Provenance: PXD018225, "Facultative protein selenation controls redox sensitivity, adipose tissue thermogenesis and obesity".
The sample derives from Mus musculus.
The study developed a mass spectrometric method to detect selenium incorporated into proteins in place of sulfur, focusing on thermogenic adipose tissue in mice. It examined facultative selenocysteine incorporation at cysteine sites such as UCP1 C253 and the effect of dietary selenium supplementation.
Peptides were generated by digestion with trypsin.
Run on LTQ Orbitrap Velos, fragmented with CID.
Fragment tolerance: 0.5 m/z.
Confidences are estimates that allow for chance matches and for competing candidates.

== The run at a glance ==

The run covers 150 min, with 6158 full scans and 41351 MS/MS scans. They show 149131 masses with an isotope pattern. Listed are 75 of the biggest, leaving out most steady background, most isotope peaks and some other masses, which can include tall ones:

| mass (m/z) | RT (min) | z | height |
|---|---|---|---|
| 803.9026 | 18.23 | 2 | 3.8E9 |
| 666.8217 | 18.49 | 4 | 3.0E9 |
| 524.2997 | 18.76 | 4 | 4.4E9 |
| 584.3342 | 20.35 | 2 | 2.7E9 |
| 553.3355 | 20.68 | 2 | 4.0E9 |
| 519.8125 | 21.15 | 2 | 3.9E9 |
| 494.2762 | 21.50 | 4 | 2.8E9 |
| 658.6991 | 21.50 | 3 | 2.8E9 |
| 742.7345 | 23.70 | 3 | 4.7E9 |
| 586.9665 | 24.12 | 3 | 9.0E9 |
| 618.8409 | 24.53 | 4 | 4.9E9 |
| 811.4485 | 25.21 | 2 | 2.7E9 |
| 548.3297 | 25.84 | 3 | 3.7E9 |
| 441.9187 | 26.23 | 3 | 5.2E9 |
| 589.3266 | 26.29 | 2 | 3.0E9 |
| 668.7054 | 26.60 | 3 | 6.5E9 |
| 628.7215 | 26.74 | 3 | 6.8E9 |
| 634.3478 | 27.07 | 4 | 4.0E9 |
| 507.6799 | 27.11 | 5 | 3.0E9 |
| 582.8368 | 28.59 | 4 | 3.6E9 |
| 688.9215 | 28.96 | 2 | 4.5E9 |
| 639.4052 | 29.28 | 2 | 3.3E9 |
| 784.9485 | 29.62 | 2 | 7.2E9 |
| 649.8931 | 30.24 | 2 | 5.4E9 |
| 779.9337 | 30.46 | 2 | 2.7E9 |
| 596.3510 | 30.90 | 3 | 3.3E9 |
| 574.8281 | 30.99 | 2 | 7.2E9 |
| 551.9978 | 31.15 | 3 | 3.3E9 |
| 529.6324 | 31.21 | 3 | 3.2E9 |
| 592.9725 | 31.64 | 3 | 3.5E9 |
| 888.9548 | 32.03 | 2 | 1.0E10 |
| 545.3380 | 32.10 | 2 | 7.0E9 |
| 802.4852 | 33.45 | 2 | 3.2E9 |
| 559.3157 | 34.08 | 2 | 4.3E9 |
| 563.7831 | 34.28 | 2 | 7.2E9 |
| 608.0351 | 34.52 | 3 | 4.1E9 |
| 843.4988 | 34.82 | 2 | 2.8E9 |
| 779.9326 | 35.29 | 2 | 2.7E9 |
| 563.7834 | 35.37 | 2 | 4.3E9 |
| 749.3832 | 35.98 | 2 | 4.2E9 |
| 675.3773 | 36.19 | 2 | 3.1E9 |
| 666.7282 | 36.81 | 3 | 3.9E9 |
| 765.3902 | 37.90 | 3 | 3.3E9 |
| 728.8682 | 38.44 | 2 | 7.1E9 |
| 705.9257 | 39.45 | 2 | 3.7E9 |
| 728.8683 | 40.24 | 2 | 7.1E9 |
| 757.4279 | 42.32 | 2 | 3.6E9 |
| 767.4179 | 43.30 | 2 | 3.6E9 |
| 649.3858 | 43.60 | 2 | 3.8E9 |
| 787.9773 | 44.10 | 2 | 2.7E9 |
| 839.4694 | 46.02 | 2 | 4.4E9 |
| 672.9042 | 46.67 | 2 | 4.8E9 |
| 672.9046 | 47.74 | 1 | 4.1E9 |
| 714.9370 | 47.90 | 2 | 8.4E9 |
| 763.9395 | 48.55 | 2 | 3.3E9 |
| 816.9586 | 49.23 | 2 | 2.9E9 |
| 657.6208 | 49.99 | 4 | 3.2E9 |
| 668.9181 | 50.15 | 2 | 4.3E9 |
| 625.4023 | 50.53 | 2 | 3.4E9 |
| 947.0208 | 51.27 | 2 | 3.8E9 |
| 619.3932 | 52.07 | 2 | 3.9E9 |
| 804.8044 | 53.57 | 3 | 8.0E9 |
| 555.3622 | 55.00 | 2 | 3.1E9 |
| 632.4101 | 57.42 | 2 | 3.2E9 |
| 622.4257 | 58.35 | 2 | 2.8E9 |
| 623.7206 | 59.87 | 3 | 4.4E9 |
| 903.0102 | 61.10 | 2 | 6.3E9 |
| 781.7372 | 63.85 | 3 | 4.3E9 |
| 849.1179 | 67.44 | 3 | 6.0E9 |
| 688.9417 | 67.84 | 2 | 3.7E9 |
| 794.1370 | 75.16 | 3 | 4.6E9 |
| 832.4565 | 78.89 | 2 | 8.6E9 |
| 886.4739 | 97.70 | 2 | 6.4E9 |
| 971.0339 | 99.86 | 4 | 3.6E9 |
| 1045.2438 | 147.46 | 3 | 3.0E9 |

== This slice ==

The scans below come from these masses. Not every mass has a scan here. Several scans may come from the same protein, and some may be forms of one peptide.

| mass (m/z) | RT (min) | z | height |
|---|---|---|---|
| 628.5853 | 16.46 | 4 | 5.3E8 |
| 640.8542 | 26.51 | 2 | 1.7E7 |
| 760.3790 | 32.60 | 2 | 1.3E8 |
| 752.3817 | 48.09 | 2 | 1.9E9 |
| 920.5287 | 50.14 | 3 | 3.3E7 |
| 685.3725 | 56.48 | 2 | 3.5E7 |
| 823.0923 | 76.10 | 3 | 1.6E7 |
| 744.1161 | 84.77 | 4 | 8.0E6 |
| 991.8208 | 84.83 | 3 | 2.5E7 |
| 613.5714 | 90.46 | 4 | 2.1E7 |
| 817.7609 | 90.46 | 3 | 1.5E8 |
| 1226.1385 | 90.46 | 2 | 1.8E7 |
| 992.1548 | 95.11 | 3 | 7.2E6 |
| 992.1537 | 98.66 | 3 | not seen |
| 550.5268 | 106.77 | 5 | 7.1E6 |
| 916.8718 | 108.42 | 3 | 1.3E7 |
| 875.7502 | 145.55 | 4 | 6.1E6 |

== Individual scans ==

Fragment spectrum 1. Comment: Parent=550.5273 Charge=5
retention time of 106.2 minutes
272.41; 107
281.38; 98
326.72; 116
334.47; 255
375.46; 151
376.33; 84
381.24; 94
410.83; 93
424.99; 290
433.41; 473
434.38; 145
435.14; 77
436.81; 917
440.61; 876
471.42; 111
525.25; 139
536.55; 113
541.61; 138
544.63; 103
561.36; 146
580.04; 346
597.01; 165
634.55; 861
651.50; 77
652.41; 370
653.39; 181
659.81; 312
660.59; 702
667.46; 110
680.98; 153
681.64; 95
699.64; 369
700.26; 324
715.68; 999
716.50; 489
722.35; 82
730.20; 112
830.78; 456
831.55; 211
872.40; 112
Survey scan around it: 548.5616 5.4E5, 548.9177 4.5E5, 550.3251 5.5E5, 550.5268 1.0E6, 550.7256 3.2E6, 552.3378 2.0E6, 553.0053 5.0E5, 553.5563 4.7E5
Peptide call: [+229.1629]-FFQPVLK[+229.1629]PMLPPDAFQGK[+229.1629] isolated at M+1
Match probability: 0.85
Other possibilities: nothing close
Peak assignments:
ion	m/z
y2	433.41
y3	561.36
y3++	281.38
y11++	715.68
y15+++	699.64
b3	652.41
b7++	659.81
b10++	830.78
y2 isotope	434.38
b3 isotope	653.39

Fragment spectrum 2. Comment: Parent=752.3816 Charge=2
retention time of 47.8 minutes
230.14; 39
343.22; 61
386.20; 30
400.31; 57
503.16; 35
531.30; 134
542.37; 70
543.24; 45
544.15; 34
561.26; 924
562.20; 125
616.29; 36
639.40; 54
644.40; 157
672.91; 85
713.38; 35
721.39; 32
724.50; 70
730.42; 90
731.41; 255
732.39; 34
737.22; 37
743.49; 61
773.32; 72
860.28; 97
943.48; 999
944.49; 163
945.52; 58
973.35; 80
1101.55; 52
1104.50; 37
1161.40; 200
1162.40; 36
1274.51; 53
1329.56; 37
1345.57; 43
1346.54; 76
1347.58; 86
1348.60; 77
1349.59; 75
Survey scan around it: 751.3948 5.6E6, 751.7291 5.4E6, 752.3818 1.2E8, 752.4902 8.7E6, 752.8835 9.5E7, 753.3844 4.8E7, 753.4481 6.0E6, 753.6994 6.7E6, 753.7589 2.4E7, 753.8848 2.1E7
Peptide call: [+229.1629]-LGMLSPDGTC[+125.0477]R
Match probability: 0.99
Other possibilities: nothing close
Peak assignments:
ion	m/z
y4	561.26
y6	773.32
y7	860.28
y8	973.35
y9	1104.50
y10	1161.40
b1	343.22
b2	400.31
b3	531.30
b4	644.40
b5	731.41
b7	943.48
b9	1101.55
b10	1329.56
y2-NH3	386.20
b5-H2O	713.38
a3	503.16
a4	616.29
precursor-H2O++	743.49
y4 isotope	562.20
b5 isotope	732.39
b7 isotope	944.49
y10 isotope	1162.40

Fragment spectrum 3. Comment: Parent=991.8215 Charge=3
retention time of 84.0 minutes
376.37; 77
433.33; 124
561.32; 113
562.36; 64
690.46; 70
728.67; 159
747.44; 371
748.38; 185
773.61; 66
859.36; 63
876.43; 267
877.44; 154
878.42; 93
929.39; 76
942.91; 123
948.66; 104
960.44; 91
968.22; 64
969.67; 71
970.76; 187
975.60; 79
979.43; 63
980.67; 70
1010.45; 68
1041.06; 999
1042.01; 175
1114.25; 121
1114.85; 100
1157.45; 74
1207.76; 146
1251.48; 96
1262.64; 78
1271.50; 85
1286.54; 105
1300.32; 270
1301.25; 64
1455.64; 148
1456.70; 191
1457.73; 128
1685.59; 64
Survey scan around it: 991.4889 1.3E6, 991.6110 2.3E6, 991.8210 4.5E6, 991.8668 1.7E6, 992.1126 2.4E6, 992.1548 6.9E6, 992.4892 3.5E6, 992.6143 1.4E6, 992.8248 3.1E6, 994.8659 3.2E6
Peptide call: [+229.1629]-GYDYGPQFQGIC[+125.0477]EATLEGEQGK[+229.1629]
Match probability: 0.99
Other possibilities: nothing close
Peak assignments:
ion	m/z
y1	376.37
y2	433.33
y3	561.32
y4	690.46
y5	747.44
y6	876.43
b7	1010.45
b8	1157.45
b11	1455.64
b11++	728.67
b14++	942.91
b17++	1114.25
b20++	1271.50
y6-NH3	859.36
y5 isotope	748.38
y6 isotope	877.44

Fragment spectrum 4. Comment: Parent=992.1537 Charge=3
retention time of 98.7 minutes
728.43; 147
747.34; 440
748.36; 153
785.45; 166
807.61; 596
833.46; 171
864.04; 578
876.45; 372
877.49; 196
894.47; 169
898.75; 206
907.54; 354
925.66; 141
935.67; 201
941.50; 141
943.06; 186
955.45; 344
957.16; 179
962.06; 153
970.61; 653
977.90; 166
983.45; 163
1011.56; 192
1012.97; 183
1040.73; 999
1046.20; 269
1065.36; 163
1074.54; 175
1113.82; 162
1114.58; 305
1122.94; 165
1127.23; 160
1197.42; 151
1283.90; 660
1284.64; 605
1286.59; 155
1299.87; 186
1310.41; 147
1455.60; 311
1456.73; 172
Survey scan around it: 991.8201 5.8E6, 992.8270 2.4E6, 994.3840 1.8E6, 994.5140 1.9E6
Peptide call: [+229.1629]-GYDYGPQ[+0.9840]FQGIC[+125.0477]EATLEGEQGK[+229.1629]
Match probability: 0.40
Other possibilities: [+229.1629]-GYDYGPQFQGIC[+125.0477]EATLEGEQGK[+229.1629] isolated at M+1 [0.30]; [+229.1629]-GYDYGPQFQ[+0.9840]GIC[+125.0477]EATLEGEQGK[+229.1629] [0.15]
Peak assignments (first sequence):
ion	m/z
y5	747.34
y6	876.45
b4	728.43
b5	785.45
b7	1011.56
b9	1286.59
b13++	907.54
b14++	943.06
b17++	1114.58
a7	983.45
y5 isotope	748.36
y6 isotope	877.49

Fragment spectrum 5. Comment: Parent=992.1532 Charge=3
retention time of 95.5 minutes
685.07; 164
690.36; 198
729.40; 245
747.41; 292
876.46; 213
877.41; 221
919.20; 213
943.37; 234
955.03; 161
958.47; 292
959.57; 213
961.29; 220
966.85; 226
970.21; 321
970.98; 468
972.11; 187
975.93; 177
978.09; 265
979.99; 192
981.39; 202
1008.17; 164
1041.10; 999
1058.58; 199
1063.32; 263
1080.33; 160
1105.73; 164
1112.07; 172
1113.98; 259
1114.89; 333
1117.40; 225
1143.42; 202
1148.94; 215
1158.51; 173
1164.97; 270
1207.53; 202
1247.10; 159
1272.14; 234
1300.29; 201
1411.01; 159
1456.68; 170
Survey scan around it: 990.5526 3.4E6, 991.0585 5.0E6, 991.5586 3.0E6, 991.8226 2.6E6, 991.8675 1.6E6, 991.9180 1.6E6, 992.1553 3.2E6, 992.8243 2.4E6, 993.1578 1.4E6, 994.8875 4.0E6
Peptide call: [+229.1629]-GYDYGPQFQGIC[+125.0477]EATLEGEQGK[+229.1629] isolated at M+1
Match probability: 0.45
Other possibilities: [+229.1629]-GYDYGPQ[+0.9840]FQGIC[+125.0477]EATLEGEQGK[+229.1629] [0.10]
The extra dalton could be deamidation or an isotope peak.
Peak assignments (first sequence):
ion	m/z
y4	690.36
y5	747.41
y6	876.46
b17++	1113.98
b19++	1207.53
y5-H2O	729.40

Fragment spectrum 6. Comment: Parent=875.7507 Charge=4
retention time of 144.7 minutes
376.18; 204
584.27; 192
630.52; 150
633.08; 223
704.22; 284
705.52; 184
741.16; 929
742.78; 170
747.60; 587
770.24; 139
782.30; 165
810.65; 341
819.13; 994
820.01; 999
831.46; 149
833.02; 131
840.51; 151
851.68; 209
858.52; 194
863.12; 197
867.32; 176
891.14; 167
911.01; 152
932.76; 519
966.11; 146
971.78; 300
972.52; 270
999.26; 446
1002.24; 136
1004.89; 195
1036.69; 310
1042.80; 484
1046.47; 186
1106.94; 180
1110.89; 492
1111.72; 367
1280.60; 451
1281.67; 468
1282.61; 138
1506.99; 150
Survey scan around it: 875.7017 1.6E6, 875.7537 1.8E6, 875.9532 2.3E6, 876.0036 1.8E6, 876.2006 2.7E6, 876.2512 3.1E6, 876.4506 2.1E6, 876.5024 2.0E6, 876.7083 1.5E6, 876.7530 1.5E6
Peptide call: [+229.1629]-SGEC[+125.0477]PAALVGGINLLLK[+229.1629]PNTSVQFMK[+229.1629]
Match probability: 0.90
Other possibilities: nothing close
Peak assignments:
ion	m/z
y1	376.18
y4	782.30
y9	1280.60
y14++	1046.47
b12++	705.52
b14++	819.13
b17++	1110.89

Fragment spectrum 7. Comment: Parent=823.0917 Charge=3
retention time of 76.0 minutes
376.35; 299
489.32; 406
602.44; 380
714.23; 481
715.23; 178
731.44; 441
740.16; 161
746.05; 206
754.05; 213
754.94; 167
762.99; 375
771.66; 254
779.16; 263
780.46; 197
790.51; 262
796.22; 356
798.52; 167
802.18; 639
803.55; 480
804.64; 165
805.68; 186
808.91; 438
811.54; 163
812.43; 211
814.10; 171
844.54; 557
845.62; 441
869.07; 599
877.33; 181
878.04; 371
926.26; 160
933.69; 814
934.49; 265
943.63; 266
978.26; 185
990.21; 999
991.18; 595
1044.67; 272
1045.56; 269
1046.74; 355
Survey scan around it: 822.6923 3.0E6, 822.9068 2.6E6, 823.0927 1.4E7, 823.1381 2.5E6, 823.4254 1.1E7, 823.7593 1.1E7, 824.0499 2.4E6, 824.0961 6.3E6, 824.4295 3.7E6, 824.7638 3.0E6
Peptide call: C[+125.0477]DVRDPDM[+15.9949]VHNTVLELIK[+229.1629]
Match probability: 0.98
Other possibilities: nothing close
Peak assignments:
ion	m/z
y1	376.35
y2	489.32
y3	602.44
y4	731.44
y5	844.54
y6	943.63
y7	1044.67
y11++	771.66
y13++	877.33
b5	714.23
b7	926.26
b12++	762.99
b13++	812.43
b14++	869.07
b15++	933.69
b16++	990.21
b17++	1046.74
b5 isotope	715.23

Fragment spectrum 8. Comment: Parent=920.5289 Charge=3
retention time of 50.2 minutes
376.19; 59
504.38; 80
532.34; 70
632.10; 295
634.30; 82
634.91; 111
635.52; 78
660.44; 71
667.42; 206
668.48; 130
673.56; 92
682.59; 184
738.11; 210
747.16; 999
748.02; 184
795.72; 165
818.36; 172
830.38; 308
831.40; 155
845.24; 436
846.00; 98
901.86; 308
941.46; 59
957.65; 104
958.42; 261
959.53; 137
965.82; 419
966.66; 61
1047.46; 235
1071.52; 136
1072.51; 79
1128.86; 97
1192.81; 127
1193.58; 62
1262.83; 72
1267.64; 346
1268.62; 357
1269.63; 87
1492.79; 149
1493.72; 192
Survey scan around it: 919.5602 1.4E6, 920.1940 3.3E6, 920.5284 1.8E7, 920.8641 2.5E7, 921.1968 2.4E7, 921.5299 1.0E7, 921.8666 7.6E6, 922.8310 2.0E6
Peptide call: [+229.1629]-LK[+229.1629]AYEAQTEPVLQYYQK[+229.1629]
Match probability: 0.99
Other possibilities: nothing close
Peak assignments:
ion	m/z
y1	376.19
y2	504.38
y3	667.42
y4	830.38
y5	958.42
y6	1071.52
y8	1267.64
y8++	634.30
b5++	532.34
b7	1262.83
b7++	632.10
b8++	682.59
b9	1492.79
b9++	747.16
b10++	795.72
b11++	845.24
b12++	901.86
b13++	965.82
b14++	1047.46
b15++	1128.86
b16++	1192.81
y5-NH3	941.46
b8-H2O++	673.56
b9-H2O++	738.11
y4 isotope	831.40
y5 isotope	959.53
y6 isotope	1072.51

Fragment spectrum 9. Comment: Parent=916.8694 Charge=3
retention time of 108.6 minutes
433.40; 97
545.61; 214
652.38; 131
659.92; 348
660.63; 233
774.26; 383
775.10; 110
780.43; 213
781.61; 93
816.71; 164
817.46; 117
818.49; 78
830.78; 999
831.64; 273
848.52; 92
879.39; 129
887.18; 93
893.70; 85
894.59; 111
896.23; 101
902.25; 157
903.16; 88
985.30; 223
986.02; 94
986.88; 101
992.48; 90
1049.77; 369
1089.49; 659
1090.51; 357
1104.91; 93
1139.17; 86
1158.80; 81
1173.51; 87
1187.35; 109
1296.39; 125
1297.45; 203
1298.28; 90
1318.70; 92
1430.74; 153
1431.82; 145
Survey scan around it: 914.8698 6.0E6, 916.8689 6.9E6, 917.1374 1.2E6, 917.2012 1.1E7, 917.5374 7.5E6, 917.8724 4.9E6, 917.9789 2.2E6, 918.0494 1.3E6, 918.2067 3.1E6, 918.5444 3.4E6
Peptide call: [+229.1629]-FFQPVLK[+229.1629]PMLPPDAFQ[+0.9840]GK[+229.1629]
Match probability: 0.95
Other possibilities: nothing close
Peak assignments:
ion	m/z
y2	433.40
y5	780.43
y7	992.48
y8	1089.49
y8++	545.61
y11	1430.74
y12++	894.59
b3	652.38
b5	848.52
b7	1318.70
b7++	659.92
b9++	774.26
b10++	830.78
b11++	879.39
b13++	985.30
b16++	1158.80
b17++	1187.35
y5 isotope	781.61
y8 isotope	1090.51
y11 isotope	1431.82

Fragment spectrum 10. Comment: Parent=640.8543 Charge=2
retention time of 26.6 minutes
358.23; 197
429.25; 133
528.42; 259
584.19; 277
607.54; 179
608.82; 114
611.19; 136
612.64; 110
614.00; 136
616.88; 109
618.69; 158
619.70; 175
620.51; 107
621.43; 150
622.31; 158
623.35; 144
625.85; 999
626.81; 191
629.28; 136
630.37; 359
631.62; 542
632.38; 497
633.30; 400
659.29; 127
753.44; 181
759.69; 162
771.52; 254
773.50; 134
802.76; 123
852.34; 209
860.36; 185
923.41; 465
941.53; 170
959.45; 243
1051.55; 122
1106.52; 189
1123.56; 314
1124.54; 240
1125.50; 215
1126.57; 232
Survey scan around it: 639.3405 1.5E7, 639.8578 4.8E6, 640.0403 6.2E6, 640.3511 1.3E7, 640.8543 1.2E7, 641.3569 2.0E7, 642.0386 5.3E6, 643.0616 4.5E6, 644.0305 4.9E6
Peptide call: [+229.1629]-QAVMNSVFR
Match probability: 0.99
Other possibilities: nothing close
Peak assignments:
ion	m/z
y5	622.31
y6	753.44
y7	852.34
y8	923.41
b1	358.23
b2	429.25
b3	528.42
b4	659.29
b5	773.50
b6	860.36
b7	959.45
b8	1106.52
b7-H2O	941.53
precursor-H2O++	631.62

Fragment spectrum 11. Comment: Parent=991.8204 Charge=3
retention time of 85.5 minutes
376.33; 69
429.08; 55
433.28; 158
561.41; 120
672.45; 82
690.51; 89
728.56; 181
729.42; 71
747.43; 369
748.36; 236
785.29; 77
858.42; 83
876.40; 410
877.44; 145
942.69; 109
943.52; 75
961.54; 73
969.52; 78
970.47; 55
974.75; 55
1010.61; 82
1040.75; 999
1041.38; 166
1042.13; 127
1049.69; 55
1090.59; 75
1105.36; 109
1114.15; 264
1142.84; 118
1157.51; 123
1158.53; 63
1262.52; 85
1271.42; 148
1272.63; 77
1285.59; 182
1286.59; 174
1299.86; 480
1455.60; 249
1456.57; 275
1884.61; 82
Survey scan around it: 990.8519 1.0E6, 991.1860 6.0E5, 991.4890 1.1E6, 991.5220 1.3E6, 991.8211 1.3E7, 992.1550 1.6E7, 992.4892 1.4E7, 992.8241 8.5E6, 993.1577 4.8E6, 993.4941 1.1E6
Same precursor as scan 3, but 2 min later. Shared peaks include scan 3's b17++, b20++, y1, y2, y3, y4, y5 and y6.
Peptide call: [+229.1629]-GYDYGPQFQGIC[+125.0477]EATLEGEQGK[+229.1629]
Match probability: 0.99
Other possibilities: nothing close
Peak assignments:
ion	m/z
y1	376.33
y2	433.28
y3	561.41
y4	690.51
y5	747.43
y6	876.40
y8	1090.59
b5	785.29
b7	1010.61
b8	1157.51
b9	1285.59
b11	1455.60
b11++	728.56
b14++	942.69
b16++	1049.69
b17++	1114.15
b18++	1142.84
b20++	1271.42
b21++	1299.86
y4-H2O	672.45
y6-H2O	858.42
b16-H2O++	1040.75
y20++ or b20-H2O++	1262.52
y6 isotope	877.44
b8 isotope	1158.53
b9 isotope	1286.59
b11 isotope	1456.57

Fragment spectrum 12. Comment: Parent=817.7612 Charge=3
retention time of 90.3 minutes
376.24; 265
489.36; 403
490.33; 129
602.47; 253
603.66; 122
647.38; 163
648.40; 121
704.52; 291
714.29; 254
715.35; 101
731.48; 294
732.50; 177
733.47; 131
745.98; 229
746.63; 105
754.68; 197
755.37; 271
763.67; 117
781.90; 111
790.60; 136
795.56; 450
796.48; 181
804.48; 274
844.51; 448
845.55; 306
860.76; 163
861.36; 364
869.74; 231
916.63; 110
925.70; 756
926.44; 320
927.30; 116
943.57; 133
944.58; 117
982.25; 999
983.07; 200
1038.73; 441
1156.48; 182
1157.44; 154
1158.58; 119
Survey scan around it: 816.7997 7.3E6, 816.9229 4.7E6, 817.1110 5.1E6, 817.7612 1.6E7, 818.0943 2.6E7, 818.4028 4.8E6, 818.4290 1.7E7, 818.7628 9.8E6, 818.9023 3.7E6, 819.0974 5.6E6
Compared with scan 7, the neutral mass is about 15.99 Da lighter. Recurring here: that scan's b5, b7, y1, y2, y3, y4, y5 and y6. Shifted by that mass, divided by the ion's charge: scan 7's b13++ to 804.48, b14++ to 861.36, b15++ to 925.70, b16++ to 982.25, b17++ to 1038.73.
Peptide call: C[+125.0477]DVRDPDMVHNTVLELIK[+229.1629]
Match probability: 0.99
Other possibilities: nothing close
Peak assignments:
ion	m/z
y1	376.24
y2	489.36
y3	602.47
y4	731.48
y5	844.51
y6	943.57
y11++	763.67
y13++	869.74
b5	714.29
b7	926.44
b9	1156.48
b10++	647.38
b11++	704.52
b13++	804.48
b14++	861.36
b15++	925.70
b16++	982.25
b17++	1038.73
b12-H2O++	745.98
b13-H2O++	795.56
b15-H2O++	916.63
b12++ or y11-H2O++	754.68
y2 isotope	490.33
y3 isotope	603.66
b5 isotope	715.35
y4 isotope	732.50
y5 isotope	845.55
b9 isotope	1157.44

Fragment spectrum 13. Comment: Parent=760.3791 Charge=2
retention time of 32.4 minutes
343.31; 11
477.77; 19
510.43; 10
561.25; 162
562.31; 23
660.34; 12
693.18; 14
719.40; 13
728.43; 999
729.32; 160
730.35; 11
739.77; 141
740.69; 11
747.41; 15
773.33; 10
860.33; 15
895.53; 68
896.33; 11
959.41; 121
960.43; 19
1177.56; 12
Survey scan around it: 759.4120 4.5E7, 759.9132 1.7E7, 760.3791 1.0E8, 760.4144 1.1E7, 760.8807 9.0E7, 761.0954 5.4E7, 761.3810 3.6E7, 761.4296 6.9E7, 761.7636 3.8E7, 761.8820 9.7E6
Against scan 2, this peptide measures about 15.99 Da heavier. Recurring here: that scan's y4. Shifted by that mass: that scan's b4 to 660.34, b5 to 747.41, b7 to 959.41.
Peptide call: [+229.1629]-LGM[+15.9949]LSPDGTC[+125.0477]R
Match probability: 0.90
Other possibilities: nothing close
Peak assignments:
ion	m/z
y4	561.25
b4	660.34
b5	747.41
b7	959.41
y4 isotope	562.31
b7 isotope	960.43

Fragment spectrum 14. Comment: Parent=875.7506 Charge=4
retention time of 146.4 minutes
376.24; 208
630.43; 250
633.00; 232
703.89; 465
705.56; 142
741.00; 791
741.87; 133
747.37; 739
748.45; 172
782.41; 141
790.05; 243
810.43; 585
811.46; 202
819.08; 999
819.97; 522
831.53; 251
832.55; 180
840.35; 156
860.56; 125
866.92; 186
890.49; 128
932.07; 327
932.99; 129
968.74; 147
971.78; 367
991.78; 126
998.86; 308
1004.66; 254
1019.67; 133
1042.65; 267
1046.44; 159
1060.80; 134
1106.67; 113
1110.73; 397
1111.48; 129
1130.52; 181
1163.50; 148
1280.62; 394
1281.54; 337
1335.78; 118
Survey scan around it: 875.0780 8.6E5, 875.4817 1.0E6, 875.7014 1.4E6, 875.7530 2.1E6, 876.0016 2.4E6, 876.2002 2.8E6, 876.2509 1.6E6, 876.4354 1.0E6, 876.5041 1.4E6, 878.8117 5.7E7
Same precursor as scan 6, but 2 min later. The peaks in common include scan 6's b12++, b14++, b17++, y1, y4, y9 and y14++.
Peptide call: [+229.1629]-SGEC[+125.0477]PAALVGGINLLLK[+229.1629]PNTSVQFMK[+229.1629]
Match probability: 0.90
Other possibilities: nothing close
Peak assignments:
ion	m/z
y1	376.24
y4	782.41
y6	968.74
y9	1280.62
y14++	1046.44
b12++	705.56
b14++	819.08
b16++	932.07
b17++	1110.73
y9 isotope	1281.54

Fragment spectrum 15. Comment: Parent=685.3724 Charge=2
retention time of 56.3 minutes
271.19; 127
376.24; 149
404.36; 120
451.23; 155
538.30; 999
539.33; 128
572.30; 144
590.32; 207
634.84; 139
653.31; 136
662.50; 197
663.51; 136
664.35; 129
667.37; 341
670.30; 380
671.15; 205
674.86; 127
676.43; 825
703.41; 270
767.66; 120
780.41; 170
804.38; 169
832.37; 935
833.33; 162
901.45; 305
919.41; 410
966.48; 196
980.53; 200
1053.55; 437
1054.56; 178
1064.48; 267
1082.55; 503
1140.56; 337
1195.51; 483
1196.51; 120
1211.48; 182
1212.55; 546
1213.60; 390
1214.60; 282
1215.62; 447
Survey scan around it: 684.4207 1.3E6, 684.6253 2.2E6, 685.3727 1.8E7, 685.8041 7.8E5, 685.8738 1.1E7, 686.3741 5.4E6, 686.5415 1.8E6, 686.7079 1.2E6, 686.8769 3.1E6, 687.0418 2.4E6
Peptide call: [+229.1629]-SSWLESYLR
Match probability: 0.99
Other possibilities: nothing close
Peak assignments:
ion	m/z
y3	451.23
y4	538.30
y5	667.37
y6	780.41
y7	966.48
y8	1053.55
b2	404.36
b3	590.32
b4	703.41
b5	832.37
b6	919.41
b7	1082.55
b8	1195.51
y2-NH3	271.19
b3-H2O	572.30
b6-H2O	901.45
b7-H2O	1064.48
a2	376.24
precursor-H2O++	676.43
y4 isotope	539.33
b5 isotope	833.33
y8 isotope	1054.56
b8 isotope	1196.51

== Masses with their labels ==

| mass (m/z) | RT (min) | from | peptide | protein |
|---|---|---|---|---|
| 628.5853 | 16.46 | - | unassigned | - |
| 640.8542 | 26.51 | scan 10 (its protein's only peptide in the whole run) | [+229.1629]-QAVMNSVFR | Rbm7 (rests on one peptide) |
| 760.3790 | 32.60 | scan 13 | [+229.1629]-LGM[+15.9949]LSPDGTC[+125.0477]R | Fasn |
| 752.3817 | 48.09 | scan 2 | [+229.1629]-LGMLSPDGTC[+125.0477]R | Fasn |
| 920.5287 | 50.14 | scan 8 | [+229.1629]-LK[+229.1629]AYEAQTEPVLQYYQK[+229.1629] | Ak3 |
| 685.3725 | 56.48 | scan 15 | [+229.1629]-SSWLESYLR | Ptgis |
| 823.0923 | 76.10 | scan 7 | C[+125.0477]DVRDPDM[+15.9949]VHNTVLELIK[+229.1629] | Decr1 |
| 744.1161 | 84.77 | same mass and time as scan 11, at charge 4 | [+229.1629]-GYDYGPQFQGIC[+125.0477]EATLEGEQGK[+229.1629] | Fasn |
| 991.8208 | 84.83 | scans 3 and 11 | [+229.1629]-GYDYGPQFQGIC[+125.0477]EATLEGEQGK[+229.1629] | Fasn |
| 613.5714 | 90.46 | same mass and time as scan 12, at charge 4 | C[+125.0477]DVRDPDMVHNTVLELIK[+229.1629] | Decr1 |
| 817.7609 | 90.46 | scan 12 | C[+125.0477]DVRDPDMVHNTVLELIK[+229.1629] | Decr1 |
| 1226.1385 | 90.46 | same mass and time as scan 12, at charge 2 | C[+125.0477]DVRDPDMVHNTVLELIK[+229.1629] | Decr1 |
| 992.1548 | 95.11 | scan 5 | [+229.1629]-GYDYGPQFQGIC[+125.0477]EATLEGEQGK[+229.1629] isolated at M+1 (only a guess) | Fasn, if the peptide is right |
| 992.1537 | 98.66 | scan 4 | [+229.1629]-GYDYGPQ[+0.9840]FQGIC[+125.0477]EATLEGEQGK[+229.1629] (modification uncertain) | Fasn |
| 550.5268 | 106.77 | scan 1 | [+229.1629]-FFQPVLK[+229.1629]PMLPPDAFQGK[+229.1629] isolated at M+1 | Decr1 |
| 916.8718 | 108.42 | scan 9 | [+229.1629]-FFQPVLK[+229.1629]PMLPPDAFQ[+0.9840]GK[+229.1629] | Decr1 |
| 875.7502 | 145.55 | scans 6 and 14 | [+229.1629]-SGEC[+125.0477]PAALVGGINLLLK[+229.1629]PNTSVQFMK[+229.1629] | Fasn |

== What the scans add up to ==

- Scans 1, 7, 9 and 12: 2 peptides of 2,4-dienoyl-CoA reductase [(3E)-enoyl-CoA-producing], mitochondrial (Decr1, Q9CQ62). These scans cover residues 43-60 and 116-133 of its 335 residues.
- Scans 2, 3, 4, 6, 11, 13 and 14: 3 peptides of Fatty acid synthase (Fasn, P19096). These scans cover residues 177-213 and 999-1020 of its 2504 residues. Scan 5 may belong here too.